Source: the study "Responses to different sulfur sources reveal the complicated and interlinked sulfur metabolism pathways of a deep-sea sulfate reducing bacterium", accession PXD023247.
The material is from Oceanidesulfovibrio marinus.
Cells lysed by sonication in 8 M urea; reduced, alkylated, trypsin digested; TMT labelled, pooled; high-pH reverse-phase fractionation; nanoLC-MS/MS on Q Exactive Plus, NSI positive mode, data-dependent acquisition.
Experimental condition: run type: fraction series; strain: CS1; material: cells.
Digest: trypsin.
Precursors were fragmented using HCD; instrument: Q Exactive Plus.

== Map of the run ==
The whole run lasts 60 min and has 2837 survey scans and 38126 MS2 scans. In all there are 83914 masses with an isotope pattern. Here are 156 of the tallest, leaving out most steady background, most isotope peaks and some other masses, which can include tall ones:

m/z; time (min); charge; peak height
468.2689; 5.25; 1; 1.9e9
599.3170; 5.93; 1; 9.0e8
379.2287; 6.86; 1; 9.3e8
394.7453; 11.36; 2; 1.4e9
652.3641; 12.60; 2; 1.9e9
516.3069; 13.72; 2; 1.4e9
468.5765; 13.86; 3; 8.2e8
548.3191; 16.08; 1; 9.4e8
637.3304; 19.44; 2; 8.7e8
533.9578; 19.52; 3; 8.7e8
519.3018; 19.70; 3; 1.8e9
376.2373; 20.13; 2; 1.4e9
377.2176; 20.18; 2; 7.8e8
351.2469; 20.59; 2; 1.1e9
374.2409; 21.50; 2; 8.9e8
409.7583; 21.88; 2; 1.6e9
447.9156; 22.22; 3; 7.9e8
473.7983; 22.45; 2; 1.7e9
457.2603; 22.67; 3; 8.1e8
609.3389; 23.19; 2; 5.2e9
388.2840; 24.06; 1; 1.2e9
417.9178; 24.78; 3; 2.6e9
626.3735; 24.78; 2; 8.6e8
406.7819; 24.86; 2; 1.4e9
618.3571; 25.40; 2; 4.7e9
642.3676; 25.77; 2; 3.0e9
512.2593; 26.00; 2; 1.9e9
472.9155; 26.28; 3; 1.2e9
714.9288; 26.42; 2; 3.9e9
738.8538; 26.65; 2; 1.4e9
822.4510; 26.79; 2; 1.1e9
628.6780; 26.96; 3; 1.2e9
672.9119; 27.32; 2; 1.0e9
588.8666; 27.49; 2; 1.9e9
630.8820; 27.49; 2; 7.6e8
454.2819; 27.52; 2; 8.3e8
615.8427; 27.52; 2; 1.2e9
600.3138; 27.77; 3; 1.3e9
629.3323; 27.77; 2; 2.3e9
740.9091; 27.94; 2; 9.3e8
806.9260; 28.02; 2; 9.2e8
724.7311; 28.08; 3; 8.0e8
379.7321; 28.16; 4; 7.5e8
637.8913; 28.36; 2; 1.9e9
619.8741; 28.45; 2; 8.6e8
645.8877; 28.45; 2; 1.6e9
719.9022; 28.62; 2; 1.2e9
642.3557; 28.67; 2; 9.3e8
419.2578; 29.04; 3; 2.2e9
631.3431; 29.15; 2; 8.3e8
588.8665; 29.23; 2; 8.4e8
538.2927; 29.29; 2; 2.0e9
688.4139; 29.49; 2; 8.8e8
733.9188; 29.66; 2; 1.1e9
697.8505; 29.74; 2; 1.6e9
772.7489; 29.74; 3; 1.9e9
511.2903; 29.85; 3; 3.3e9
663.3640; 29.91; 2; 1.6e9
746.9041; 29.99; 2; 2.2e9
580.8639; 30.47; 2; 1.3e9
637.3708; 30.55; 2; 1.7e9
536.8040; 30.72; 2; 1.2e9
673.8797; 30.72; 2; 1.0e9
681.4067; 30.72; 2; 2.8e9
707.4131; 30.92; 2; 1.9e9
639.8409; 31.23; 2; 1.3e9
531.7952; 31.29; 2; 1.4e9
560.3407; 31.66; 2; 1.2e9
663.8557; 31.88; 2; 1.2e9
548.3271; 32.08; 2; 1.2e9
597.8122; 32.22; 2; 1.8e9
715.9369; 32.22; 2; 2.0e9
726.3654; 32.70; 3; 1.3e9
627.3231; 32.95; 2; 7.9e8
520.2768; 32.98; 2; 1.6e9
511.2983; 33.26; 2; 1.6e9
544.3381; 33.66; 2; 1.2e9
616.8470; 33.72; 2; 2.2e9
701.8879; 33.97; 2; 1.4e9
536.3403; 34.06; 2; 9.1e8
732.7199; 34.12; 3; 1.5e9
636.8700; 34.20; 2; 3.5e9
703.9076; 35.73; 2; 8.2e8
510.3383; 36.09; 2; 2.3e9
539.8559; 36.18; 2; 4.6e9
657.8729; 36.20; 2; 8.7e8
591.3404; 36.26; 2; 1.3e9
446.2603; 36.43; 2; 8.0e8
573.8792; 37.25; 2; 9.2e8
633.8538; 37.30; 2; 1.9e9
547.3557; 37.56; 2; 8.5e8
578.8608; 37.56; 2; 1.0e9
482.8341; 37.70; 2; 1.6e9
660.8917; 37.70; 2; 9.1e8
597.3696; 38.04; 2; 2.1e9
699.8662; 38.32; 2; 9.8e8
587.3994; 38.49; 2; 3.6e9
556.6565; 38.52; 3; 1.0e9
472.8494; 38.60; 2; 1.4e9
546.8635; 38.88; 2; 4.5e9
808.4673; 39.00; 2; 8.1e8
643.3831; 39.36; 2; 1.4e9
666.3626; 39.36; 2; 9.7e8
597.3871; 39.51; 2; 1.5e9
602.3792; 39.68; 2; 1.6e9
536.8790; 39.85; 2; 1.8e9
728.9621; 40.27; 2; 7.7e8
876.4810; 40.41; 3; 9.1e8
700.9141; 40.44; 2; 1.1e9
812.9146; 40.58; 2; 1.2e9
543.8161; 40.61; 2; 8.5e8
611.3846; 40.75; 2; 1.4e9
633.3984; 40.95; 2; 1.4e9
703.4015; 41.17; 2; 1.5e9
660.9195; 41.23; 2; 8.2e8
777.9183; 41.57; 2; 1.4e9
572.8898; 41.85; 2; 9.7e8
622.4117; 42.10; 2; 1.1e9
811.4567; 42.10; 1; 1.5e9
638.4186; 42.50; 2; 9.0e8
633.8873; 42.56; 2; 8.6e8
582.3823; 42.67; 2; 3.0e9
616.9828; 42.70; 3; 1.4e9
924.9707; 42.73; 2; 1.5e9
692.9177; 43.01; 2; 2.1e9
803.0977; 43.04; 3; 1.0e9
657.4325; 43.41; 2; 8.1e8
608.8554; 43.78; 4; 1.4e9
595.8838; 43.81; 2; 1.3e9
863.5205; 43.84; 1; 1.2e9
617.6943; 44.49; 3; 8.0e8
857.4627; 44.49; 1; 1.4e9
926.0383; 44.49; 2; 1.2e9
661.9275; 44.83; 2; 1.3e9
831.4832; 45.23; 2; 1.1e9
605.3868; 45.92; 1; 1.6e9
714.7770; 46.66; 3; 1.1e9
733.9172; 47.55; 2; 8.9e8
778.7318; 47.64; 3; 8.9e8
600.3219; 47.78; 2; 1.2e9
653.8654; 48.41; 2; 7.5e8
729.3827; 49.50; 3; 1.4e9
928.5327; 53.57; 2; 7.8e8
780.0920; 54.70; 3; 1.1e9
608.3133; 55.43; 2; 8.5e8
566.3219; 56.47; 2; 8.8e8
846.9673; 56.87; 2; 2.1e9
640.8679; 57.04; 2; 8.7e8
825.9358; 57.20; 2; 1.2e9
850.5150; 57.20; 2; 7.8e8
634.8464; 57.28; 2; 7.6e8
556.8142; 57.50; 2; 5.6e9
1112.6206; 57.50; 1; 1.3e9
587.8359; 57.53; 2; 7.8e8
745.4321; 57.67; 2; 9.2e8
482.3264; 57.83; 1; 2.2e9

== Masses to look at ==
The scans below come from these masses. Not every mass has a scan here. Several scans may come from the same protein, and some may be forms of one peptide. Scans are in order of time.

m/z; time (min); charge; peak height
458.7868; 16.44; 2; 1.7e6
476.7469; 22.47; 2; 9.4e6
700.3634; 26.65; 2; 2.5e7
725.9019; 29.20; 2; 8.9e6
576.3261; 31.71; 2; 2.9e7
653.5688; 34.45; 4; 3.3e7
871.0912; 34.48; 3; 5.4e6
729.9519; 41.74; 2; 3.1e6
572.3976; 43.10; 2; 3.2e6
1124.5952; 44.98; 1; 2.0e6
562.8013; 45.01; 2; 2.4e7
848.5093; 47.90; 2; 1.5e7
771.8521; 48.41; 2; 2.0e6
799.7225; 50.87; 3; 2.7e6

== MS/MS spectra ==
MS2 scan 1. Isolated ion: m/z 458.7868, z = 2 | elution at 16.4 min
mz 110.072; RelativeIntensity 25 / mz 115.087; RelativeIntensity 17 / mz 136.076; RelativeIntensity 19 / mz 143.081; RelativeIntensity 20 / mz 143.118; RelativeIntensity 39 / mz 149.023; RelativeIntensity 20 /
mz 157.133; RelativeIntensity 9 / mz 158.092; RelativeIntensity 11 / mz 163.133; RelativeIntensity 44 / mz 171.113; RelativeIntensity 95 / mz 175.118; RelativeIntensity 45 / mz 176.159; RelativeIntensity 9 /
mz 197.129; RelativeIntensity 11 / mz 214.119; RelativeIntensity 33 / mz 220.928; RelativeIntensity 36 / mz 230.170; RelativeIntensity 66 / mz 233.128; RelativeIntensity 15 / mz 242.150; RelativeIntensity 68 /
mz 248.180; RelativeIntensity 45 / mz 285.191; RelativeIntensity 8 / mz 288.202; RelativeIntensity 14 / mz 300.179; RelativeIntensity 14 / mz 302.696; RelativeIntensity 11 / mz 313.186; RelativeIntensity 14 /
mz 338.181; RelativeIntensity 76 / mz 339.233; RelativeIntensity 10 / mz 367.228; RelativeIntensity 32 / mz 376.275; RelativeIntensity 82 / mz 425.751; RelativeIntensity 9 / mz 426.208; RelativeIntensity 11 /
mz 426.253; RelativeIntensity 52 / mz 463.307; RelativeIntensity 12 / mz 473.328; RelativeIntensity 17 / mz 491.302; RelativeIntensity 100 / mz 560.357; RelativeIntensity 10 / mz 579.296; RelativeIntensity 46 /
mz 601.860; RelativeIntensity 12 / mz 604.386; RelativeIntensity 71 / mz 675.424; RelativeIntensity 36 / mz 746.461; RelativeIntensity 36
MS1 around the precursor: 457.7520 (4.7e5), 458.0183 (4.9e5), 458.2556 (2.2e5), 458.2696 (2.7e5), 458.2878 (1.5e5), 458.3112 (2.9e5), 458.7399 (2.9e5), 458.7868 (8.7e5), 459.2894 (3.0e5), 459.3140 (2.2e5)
Fragment assignments:
376.275 y1+ +K[TMT6plex]
491.302 y2+ +D
604.386 y3+ +L
675.424 y4+ +A
746.461 y5+ +A
171.113 b2+ +VA
242.150 b3+ +A
313.186 b4+ +A
143.118 a2+
285.191 a4+
115.087 int(AA-CO)
143.081 int(AA)
214.119 int(AAA)
230.170 whole tag
Best match: VAAALDK[TMT6plex] - very strong

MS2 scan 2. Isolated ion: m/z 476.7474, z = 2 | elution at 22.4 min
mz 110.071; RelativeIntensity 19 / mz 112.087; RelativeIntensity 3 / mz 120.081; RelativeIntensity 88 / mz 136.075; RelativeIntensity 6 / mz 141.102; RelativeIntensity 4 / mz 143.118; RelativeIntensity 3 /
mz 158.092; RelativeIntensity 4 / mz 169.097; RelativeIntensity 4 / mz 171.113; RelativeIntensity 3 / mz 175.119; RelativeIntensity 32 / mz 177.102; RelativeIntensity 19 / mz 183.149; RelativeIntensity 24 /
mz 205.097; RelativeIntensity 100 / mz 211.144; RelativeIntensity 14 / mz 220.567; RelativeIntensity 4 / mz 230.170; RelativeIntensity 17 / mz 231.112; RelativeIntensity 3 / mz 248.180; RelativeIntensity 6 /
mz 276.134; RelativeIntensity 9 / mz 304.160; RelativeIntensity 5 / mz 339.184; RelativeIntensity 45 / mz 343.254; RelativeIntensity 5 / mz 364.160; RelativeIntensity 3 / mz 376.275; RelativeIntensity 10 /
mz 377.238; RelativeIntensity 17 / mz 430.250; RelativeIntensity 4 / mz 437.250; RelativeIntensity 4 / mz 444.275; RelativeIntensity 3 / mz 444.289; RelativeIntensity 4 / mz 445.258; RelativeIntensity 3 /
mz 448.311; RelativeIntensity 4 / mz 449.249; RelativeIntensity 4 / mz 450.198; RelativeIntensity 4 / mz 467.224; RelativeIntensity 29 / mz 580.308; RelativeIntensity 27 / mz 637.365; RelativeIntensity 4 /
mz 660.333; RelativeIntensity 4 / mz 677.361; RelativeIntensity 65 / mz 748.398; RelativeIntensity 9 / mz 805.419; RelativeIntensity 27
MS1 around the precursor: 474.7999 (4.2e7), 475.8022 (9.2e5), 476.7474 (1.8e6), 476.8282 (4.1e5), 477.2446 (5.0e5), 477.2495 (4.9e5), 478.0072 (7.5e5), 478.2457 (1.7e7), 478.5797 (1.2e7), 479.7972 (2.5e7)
Fragment assignments:
175.119 y1+ +R
304.160 y2+ +E
467.224 y3+ +Y
580.308 y4+ +L
677.361 y5+ +P
339.184 y5++
748.398 y6+ +A
805.419 y7+ +G
205.097 b2+ +FG
276.134 b3+ +A
158.092 y1-NH3+
450.198 y3-NH3+
660.333 y5-NH3+
177.102 a2+
141.102 int(AP-CO)
169.097 int(AP)
183.149 int(PL-CO)
211.144 int(PL)
112.087 R-NH3 immonium
120.081 F immonium
136.075 Y immonium
Best match: FGAPLYER - very strong

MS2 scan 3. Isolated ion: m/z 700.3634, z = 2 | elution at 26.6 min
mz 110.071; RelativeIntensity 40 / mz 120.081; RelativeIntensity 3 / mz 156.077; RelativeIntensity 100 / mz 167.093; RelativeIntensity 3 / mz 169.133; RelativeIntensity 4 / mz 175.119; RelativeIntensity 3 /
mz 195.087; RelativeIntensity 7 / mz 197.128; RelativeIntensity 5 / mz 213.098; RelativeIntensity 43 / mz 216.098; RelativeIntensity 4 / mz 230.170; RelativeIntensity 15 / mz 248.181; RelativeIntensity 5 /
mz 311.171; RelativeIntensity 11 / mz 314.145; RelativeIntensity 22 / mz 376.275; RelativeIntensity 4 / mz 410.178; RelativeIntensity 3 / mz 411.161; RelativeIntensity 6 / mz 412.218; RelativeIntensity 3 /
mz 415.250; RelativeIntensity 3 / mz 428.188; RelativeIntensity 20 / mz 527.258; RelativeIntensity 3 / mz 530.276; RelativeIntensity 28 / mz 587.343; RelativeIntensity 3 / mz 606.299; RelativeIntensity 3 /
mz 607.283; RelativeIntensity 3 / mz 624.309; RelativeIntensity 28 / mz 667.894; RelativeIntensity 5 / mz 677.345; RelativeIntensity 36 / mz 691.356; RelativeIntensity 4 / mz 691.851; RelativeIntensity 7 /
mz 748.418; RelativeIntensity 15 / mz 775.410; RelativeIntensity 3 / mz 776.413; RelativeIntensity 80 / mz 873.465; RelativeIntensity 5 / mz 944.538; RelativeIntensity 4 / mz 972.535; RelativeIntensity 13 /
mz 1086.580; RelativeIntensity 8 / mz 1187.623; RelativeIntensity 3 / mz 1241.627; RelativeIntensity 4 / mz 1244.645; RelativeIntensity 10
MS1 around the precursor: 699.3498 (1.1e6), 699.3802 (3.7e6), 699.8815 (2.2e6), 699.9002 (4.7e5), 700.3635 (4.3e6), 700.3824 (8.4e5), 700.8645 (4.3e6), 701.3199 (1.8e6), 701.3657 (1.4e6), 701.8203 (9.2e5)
Fragment assignments:
156.077 y1+ +H
213.098 y2+ +G
314.145 y3+ +T
428.188 y4+ +N
527.258 y5+ +V
624.309 y6+ +P
415.250 b2+ +[TMT6plex]-GQ
530.276 b3+ +D
677.345 b4+ +F
776.413 b5+ +V
873.465 b6+ +P
972.535 b7+ +V
1086.580 b8+ +N
1187.623 b9+ +T
1244.645 b10+ +G
195.087 y2-H2O+
410.178 y4-H2O+
411.161 y4-NH3+
606.299 y6-H2O+
607.283 y6-NH3+
748.418 a5+
944.538 a7+
691.356 parent-H2O++
691.851 parent-NH3++
169.133 int(VP-CO)
197.128 int(VP)
216.098 int(NT)
311.171 int(PVN)
412.218 int(PVNT)
110.071 H immonium
120.081 F immonium
230.170 whole tag
Best match: [TMT6plex]-GQDFVPVNTGH - very strong

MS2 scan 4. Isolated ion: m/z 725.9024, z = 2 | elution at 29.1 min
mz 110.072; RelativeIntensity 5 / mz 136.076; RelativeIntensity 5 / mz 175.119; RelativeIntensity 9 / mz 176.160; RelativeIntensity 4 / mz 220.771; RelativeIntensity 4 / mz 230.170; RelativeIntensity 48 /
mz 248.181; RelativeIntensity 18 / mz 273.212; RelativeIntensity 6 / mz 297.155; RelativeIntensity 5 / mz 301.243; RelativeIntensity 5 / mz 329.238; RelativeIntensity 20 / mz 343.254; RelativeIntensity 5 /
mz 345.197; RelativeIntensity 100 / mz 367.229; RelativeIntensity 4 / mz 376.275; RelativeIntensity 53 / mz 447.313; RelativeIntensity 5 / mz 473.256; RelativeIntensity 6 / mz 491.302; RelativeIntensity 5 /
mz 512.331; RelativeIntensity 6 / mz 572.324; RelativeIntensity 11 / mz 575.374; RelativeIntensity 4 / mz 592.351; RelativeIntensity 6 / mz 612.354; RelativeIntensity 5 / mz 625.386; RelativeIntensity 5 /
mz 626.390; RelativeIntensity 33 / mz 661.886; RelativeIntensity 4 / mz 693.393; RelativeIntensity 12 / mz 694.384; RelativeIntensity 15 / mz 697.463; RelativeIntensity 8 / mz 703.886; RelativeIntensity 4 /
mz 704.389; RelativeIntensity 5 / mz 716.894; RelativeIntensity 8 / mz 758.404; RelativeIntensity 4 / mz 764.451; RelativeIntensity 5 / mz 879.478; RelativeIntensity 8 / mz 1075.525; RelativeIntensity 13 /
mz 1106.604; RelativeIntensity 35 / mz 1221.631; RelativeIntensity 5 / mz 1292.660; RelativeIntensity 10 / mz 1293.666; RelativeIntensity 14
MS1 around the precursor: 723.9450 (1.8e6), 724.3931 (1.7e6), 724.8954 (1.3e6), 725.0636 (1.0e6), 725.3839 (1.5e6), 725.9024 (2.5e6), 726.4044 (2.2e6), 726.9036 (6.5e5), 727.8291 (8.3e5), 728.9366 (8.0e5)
Fragment assignments:
376.275 y1+ +K[TMT6plex]
491.302 y2+ +D
592.351 y3+ +T
693.393 y4+ +T
879.478 y5+ +W
1106.604 y8+ +GAV
345.197 b1+ +[TMT6plex]-N[Deamidated]
473.256 b3+ +GA
572.324 b4+ +V
758.404 b5+ +W
1075.525 b8+ +TTD
716.894 parent-H2O++
230.170 whole tag
Best match: [TMT6plex]-N[Deamidated]GAVWTTDK[TMT6plex] - very strong

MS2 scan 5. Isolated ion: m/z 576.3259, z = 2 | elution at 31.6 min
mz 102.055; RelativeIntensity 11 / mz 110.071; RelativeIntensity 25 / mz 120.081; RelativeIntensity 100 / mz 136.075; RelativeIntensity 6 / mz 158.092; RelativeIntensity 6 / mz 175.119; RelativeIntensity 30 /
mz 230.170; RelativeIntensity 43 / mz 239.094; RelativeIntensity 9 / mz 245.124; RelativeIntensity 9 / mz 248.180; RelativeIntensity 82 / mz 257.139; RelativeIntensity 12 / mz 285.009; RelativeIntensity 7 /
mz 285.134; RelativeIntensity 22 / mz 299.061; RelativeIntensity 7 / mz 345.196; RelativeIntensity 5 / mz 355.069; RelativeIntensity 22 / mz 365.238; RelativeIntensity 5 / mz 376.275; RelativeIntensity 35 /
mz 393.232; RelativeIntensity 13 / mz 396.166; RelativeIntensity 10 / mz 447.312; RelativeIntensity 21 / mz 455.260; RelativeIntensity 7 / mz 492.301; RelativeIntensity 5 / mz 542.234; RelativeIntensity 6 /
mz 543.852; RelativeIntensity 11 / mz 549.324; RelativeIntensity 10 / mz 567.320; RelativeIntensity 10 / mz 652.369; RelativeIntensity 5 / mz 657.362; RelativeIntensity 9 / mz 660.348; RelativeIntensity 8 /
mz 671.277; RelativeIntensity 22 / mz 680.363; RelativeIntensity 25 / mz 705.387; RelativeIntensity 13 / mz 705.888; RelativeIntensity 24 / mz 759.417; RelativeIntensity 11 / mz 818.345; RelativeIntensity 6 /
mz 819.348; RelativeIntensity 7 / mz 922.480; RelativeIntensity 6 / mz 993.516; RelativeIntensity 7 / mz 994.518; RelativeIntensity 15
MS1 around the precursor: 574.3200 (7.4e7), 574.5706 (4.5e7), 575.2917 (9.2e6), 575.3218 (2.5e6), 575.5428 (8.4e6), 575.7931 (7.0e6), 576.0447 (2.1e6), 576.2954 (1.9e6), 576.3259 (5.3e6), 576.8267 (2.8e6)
Fragment assignments:
175.119 y1+ +R
660.348 y6+
759.417 y7+ +V
393.232 b1+ +[TMT6plex]-Y
492.301 b2+ +V
549.324 b3+ +G
680.363 b4+ +M
158.092 y1-NH3+
245.124 y2-NH3+
455.260 y4-NH3+
365.238 a1+
652.369 a4+
567.320 parent-H2O++
136.075 Y immonium
230.170 whole tag
Best match: [TMT6plex]-YVGMPLSR - very strong

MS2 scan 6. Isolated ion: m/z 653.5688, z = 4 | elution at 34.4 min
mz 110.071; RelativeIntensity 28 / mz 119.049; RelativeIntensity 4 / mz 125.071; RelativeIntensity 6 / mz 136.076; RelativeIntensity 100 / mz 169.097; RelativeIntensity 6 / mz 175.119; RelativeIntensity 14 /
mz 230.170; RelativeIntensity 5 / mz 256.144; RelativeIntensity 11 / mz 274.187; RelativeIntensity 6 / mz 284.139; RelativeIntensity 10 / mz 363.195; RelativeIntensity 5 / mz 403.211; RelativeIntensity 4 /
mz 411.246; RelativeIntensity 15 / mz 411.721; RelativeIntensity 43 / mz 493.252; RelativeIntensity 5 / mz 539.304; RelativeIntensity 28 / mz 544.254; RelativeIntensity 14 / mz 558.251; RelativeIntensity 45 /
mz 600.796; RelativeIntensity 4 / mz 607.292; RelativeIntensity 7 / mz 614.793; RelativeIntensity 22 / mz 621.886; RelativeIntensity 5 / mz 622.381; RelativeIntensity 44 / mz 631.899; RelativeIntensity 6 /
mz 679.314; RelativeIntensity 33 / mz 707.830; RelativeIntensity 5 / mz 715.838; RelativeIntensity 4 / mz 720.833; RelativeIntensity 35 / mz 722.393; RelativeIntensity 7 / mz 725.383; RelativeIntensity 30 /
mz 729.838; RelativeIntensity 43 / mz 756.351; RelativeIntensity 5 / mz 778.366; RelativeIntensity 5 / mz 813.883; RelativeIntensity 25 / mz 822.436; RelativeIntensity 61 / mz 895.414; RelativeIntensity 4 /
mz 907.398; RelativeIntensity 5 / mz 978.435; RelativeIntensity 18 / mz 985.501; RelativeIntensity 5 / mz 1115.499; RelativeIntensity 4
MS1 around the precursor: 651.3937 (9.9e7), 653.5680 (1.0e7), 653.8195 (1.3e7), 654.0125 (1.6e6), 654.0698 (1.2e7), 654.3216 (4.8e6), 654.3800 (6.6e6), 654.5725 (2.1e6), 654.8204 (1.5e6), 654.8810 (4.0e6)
Fragment assignments:
175.119 y1+ +R
274.187 y2+ +V
411.246 y3+ +H
539.304 y4+ +Q
725.383 y5+ +W
363.195 y5++
822.436 y6+ +P
411.721 y6++
985.501 y7+ +Y
493.252 y7++
607.292 b3+ +[TMT6plex]-FDD
907.398 b6+ +EGN
978.435 b7+ +A
1115.499 b8+ +H
558.251 b8++
614.793 b9++ +I
679.314 b10++ +E
729.838 b11++ +T
778.366 b12++ +P
813.883 b13++ +A
895.414 b14++ +Y
403.211 y6-NH3++
720.833 b11-H2O++
169.097 int(PA)
256.144 int(PW-CO)
284.139 int(PW)
110.071 H immonium
136.076 Y immonium
230.170 whole tag
Best match: [TMT6plex]-FDDEGNAHIETPAYPWQHVR - very strong

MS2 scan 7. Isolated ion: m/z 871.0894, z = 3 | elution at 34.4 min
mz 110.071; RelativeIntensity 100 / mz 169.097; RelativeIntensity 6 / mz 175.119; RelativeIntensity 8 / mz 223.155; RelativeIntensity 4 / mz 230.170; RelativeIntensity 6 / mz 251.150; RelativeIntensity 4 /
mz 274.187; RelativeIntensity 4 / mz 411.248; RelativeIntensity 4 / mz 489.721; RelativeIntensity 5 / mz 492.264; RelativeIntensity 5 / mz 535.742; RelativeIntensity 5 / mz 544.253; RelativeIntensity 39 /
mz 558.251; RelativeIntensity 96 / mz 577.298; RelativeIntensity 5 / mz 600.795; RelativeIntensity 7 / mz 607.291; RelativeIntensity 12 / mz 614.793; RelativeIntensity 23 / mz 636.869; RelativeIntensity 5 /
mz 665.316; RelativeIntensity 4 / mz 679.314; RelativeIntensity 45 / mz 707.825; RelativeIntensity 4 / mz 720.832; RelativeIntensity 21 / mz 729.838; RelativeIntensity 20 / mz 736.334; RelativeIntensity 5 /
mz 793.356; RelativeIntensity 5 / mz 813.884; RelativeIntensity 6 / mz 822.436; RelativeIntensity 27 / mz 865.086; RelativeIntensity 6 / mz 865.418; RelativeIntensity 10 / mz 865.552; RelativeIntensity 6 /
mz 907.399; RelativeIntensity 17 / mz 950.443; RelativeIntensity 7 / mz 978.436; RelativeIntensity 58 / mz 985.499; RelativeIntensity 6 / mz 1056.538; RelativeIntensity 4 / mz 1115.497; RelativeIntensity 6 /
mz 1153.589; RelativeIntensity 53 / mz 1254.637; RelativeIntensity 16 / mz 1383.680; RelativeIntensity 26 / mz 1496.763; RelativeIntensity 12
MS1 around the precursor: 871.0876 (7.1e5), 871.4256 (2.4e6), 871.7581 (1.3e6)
Same neutral mass as scan 6, in a different charge state and at about the same time. The peaks in common include scan 6's b10++, b11++, b13++, y1+, y2+, y3+, y6+ and y7+.
Fragment assignments:
175.119 y1+ +R
274.187 y2+ +V
411.248 y3+ +H
822.436 y6+ +PWQ
985.499 y7+ +Y
1056.538 y8+ +A
1153.589 y9+ +P
577.298 y9++
1254.637 y10+ +T
1383.680 y11+ +E
1496.763 y12+ +I
492.264 b2+ +[TMT6plex]-FD
607.291 b3+ +D
736.334 b4+ +E
793.356 b5+ +G
907.399 b6+ +N
978.436 b7+ +A
1115.497 b8+ +H
558.251 b8++
614.793 b9++ +I
679.314 b10++ +E
729.838 b11++ +T
813.884 b13++ +PA
720.832 b11-H2O++
950.443 a7+
865.086 parent-H2O+++
865.418 parent-NH3+++
169.097 int(PA)
223.155 int(HI-CO)
251.150 int(HI)
110.071 H immonium
230.170 whole tag
Best match: [TMT6plex]-FDDEGNAHIETPAYPWQHVR - very strong

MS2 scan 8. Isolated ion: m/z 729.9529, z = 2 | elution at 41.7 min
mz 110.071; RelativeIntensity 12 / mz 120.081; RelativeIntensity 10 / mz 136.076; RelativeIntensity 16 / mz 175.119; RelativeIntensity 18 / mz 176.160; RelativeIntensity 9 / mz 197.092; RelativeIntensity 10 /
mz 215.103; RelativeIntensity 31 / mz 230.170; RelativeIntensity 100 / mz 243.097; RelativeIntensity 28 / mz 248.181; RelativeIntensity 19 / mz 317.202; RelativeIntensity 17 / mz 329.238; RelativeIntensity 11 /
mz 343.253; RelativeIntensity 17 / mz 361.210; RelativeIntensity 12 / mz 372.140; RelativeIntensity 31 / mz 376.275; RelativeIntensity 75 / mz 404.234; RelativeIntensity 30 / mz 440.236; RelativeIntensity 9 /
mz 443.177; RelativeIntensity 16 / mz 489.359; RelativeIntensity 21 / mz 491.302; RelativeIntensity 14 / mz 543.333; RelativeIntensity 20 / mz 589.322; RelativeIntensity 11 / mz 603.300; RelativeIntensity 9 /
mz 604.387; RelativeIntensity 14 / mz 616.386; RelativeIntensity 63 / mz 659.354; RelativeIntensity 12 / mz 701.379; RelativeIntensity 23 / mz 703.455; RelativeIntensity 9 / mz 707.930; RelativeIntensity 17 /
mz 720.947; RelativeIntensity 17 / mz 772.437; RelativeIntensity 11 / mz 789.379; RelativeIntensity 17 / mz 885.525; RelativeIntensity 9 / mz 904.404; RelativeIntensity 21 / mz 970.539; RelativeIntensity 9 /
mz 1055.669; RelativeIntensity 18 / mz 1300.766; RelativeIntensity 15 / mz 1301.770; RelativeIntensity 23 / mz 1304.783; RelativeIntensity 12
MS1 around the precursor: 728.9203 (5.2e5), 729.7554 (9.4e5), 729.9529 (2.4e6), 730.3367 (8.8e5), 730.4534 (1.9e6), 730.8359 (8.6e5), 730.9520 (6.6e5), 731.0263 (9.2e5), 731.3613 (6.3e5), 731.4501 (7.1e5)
Fragment assignments:
376.275 y1+ +K[TMT6plex]
489.359 y2+ +L
1055.669 y7+
317.202 b1+ +[TMT6plex]-S
404.234 b2+ +S
970.539 b7+
720.947 parent-H2O++
230.170 whole tag
Best match: [TMT6plex]-SSPLDLQLK[TMT6plex] - very strong

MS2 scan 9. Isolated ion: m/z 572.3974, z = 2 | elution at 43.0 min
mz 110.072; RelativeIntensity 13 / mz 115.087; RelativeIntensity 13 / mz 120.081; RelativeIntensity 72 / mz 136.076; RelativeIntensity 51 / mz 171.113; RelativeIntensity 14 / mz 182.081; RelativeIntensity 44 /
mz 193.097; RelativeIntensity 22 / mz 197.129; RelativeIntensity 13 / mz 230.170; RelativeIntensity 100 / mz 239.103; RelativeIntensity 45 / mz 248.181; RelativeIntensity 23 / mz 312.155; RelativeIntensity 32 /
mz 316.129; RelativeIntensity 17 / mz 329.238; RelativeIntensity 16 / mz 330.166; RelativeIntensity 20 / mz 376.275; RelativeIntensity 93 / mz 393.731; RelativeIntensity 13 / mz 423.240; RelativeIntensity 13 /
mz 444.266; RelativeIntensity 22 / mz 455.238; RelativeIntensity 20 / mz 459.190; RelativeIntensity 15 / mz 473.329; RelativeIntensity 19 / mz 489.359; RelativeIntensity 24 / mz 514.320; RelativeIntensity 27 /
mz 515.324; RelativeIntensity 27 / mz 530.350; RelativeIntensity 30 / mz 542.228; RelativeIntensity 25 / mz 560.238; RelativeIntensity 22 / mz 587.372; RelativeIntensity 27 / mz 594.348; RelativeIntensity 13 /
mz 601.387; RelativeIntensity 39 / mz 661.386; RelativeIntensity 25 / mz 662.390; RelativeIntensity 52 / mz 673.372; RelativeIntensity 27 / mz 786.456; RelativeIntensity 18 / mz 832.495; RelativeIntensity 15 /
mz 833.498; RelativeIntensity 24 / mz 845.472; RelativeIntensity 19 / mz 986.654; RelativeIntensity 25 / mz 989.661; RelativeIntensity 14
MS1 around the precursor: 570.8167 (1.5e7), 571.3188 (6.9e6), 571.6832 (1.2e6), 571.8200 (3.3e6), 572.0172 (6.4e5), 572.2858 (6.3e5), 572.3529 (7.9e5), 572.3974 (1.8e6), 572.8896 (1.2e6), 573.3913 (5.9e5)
Fragment assignments: none made
Best match: not identified

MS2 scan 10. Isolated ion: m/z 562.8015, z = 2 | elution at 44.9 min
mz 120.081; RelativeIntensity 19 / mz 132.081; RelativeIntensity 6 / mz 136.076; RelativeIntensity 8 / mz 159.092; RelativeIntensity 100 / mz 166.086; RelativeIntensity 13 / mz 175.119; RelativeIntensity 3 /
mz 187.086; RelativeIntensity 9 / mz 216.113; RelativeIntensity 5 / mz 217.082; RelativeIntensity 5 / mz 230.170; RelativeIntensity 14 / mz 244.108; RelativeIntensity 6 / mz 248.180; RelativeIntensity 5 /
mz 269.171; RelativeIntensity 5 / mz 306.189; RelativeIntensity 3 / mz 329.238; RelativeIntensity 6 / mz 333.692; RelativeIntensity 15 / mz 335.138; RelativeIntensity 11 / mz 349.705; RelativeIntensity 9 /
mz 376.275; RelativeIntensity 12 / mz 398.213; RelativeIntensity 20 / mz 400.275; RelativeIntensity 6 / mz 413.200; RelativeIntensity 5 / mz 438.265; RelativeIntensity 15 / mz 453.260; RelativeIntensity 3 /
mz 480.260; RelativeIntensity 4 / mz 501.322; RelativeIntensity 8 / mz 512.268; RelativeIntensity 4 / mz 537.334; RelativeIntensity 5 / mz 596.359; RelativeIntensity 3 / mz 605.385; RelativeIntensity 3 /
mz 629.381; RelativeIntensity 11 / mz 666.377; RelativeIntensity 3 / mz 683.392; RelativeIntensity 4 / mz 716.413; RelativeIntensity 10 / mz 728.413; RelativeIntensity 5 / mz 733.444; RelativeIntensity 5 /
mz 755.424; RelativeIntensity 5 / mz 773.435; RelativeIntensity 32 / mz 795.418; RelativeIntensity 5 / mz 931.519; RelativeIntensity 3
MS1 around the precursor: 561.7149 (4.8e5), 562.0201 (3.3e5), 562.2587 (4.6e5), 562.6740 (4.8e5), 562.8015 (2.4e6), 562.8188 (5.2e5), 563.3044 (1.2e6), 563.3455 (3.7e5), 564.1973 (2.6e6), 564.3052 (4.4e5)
Fragment assignments:
166.086 y1+ +F
329.238 b1+ +[TMT6plex]-V
400.275 b2+ +A
501.322 b3+ +T
629.381 b4+ +Q
716.413 b5+ +S
773.435 b6+ +G
755.424 b6-H2O+
216.113 int(GW-CO)
244.108 int(GW)
120.081 F immonium
159.092 W immonium
230.170 whole tag
Best match: [TMT6plex]-VATQSGWF - very strong

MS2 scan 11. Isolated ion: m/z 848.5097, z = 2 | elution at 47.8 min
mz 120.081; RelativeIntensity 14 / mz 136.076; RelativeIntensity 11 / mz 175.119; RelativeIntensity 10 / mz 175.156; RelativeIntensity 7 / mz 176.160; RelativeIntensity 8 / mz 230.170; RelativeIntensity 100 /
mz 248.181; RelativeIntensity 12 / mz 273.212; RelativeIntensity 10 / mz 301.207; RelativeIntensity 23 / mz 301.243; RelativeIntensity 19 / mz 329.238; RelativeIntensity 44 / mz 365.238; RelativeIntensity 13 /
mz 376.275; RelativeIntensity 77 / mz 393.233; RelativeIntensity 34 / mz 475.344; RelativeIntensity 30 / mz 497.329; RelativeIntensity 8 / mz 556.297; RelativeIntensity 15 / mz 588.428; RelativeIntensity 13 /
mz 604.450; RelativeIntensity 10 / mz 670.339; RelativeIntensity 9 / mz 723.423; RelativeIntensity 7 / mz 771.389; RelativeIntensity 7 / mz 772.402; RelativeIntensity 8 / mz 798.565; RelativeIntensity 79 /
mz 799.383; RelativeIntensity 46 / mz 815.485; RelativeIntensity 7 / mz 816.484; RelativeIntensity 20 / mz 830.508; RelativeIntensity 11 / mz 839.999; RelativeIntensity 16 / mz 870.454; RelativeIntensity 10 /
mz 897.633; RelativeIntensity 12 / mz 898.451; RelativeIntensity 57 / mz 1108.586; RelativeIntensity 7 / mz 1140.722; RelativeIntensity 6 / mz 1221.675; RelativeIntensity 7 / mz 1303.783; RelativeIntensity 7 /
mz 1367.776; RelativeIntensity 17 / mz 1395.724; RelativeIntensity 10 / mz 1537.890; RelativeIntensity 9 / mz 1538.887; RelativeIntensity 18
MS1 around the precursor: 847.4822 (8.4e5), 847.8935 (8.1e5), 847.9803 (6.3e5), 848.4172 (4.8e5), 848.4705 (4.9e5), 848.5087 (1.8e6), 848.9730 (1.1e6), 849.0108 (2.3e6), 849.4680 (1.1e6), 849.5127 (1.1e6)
Fragment assignments:
376.275 y1+ +K[TMT6plex]
1367.776 y10+
329.238 b1+ +[TMT6plex]-V
497.329 b3+ +PA
772.402 y4-NH3+
301.243 a1+
839.999 parent-NH3++
136.076 Y immonium
230.170 whole tag
Best match: [TMT6plex]-VPAPSLLYYSK[TMT6plex] - weak

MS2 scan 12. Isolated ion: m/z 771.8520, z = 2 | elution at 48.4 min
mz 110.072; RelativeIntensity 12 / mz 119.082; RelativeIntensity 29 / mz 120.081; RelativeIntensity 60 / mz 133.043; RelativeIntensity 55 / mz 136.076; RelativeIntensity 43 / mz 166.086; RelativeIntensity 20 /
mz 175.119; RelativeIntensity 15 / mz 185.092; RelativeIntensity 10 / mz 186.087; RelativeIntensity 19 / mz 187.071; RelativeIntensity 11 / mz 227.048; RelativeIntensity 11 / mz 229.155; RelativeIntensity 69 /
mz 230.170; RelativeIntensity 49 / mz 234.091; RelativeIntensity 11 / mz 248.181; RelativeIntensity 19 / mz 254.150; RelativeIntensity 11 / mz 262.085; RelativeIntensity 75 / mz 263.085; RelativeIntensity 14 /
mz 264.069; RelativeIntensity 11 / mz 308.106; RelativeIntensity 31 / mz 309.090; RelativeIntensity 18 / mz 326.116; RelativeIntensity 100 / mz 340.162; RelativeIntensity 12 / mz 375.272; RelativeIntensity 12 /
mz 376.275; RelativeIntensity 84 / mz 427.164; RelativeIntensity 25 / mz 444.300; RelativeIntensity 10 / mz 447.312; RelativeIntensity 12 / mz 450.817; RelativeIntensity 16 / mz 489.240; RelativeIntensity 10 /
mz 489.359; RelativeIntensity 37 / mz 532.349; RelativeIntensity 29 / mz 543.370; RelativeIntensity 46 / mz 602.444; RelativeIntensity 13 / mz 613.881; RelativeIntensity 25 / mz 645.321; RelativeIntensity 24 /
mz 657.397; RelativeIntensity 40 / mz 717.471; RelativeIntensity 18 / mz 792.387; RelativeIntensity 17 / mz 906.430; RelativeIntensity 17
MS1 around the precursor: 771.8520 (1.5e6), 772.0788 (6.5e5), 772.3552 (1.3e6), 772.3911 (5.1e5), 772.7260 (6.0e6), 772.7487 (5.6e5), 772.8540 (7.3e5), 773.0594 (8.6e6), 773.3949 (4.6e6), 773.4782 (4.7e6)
Fragment assignments: none made
Best match: unassigned

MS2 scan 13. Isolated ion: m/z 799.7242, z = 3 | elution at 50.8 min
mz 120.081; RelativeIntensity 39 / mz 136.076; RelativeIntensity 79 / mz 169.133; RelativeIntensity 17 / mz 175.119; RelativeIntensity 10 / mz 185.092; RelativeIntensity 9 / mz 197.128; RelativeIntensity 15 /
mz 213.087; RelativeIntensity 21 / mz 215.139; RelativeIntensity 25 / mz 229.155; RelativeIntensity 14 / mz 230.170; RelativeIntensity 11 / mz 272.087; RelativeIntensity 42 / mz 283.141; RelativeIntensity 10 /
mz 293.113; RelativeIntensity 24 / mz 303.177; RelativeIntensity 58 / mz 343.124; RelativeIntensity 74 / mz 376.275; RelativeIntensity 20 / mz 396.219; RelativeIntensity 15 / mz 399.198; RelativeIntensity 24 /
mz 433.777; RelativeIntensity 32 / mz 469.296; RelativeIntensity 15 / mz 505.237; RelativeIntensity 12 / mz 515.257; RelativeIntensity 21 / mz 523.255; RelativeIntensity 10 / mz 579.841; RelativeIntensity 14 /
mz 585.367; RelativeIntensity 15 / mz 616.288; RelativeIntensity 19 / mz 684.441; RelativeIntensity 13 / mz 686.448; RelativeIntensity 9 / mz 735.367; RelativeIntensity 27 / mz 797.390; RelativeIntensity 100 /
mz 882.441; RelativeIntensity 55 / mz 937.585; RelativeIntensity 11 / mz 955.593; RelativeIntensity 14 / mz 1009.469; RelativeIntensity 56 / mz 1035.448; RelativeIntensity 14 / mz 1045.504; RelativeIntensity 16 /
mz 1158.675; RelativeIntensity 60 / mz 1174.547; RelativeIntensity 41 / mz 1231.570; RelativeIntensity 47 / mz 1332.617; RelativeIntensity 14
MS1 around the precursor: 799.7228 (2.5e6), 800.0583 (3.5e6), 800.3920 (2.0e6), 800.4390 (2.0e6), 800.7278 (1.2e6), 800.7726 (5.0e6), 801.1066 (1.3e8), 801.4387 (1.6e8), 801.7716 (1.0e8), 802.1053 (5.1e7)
Fragment assignments:
175.119 y1+ +R
303.177 y2+ +Q
515.257 y4+ +PD
797.390 y7+ +PAN
399.198 y7++
1009.469 y9+ +PD
505.237 y9++
735.367 b4+
882.441 b5+ +F
1045.504 b6+ +Y
1174.547 b7+ +E
185.092 int(PD-CO)
197.128 int(LT-H2O)
213.087 int(PD)
215.139 int(LT)
283.141 int(PAN)
293.113 int(YE)
120.081 F immonium
136.076 Y immonium
230.170 whole tag
Best match: [TMT6plex]-LMTC[Carbamidomethyl]FYELTPDPANPDQR - strong

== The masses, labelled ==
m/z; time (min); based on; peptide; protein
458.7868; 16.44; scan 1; VAAALDK[TMT6plex]; Molybdopterin molybdenumtransferase (A0ABX6NH19)
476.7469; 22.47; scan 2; FGAPLYER; Alpha-D-glucose phosphate-specific phosphoglucomutase (A0ABX6NGV3)
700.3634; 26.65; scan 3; [TMT6plex]-GQDFVPVNTGH; Molybdopterin molybdenumtransferase (A0ABX6NH19)
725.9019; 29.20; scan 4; [TMT6plex]-N[Deamidated]GAVWTTDK[TMT6plex]; Alpha-D-glucose phosphate-specific phosphoglucomutase (A0ABX6NGV3)
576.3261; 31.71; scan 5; [TMT6plex]-YVGMPLSR; Molybdopterin molybdenumtransferase (A0ABX6NH19)
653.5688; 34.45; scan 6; [TMT6plex]-FDDEGNAHIETPAYPWQHVR; Molybdopterin molybdenumtransferase (A0ABX6NH19)
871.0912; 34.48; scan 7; [TMT6plex]-FDDEGNAHIETPAYPWQHVR; Molybdopterin molybdenumtransferase (A0ABX6NH19)
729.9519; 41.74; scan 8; [TMT6plex]-SSPLDLQLK[TMT6plex]; Sulfotransferase (A0ABX6NE81)
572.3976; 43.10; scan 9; no label; -
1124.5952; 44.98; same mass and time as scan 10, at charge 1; [TMT6plex]-VATQSGWF; Alpha-D-glucose phosphate-specific phosphoglucomutase (A0ABX6NGV3)
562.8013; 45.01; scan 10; [TMT6plex]-VATQSGWF; Alpha-D-glucose phosphate-specific phosphoglucomutase (A0ABX6NGV3)
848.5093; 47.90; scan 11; [TMT6plex]-VPAPSLLYYSK[TMT6plex] (only a guess); Sulfotransferase (A0ABX6NE81), if the peptide is right
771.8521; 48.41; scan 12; no label; -
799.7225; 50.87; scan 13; [TMT6plex]-LMTC[Carbamidomethyl]FYELTPDPANPDQR; Alpha-D-glucose phosphate-specific phosphoglucomutase (A0ABX6NGV3)

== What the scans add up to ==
- Scans 1, 3, 5, 6 and 7: 4 peptides of Molybdopterin molybdenumtransferase (E8L03_13745, A0ABX6NH19). These scans cover residues 23-29, 90-100, 120-139 and 370-377 of its 659 residues.
- Scans 2, 4, 10 and 13: 4 peptides of Alpha-D-glucose phosphate-specific phosphoglucomutase (E8L03_07770, A0ABX6NGV3). These scans cover residues 22-39, 402-410, 441-448 and 498-505 of its 549 residues.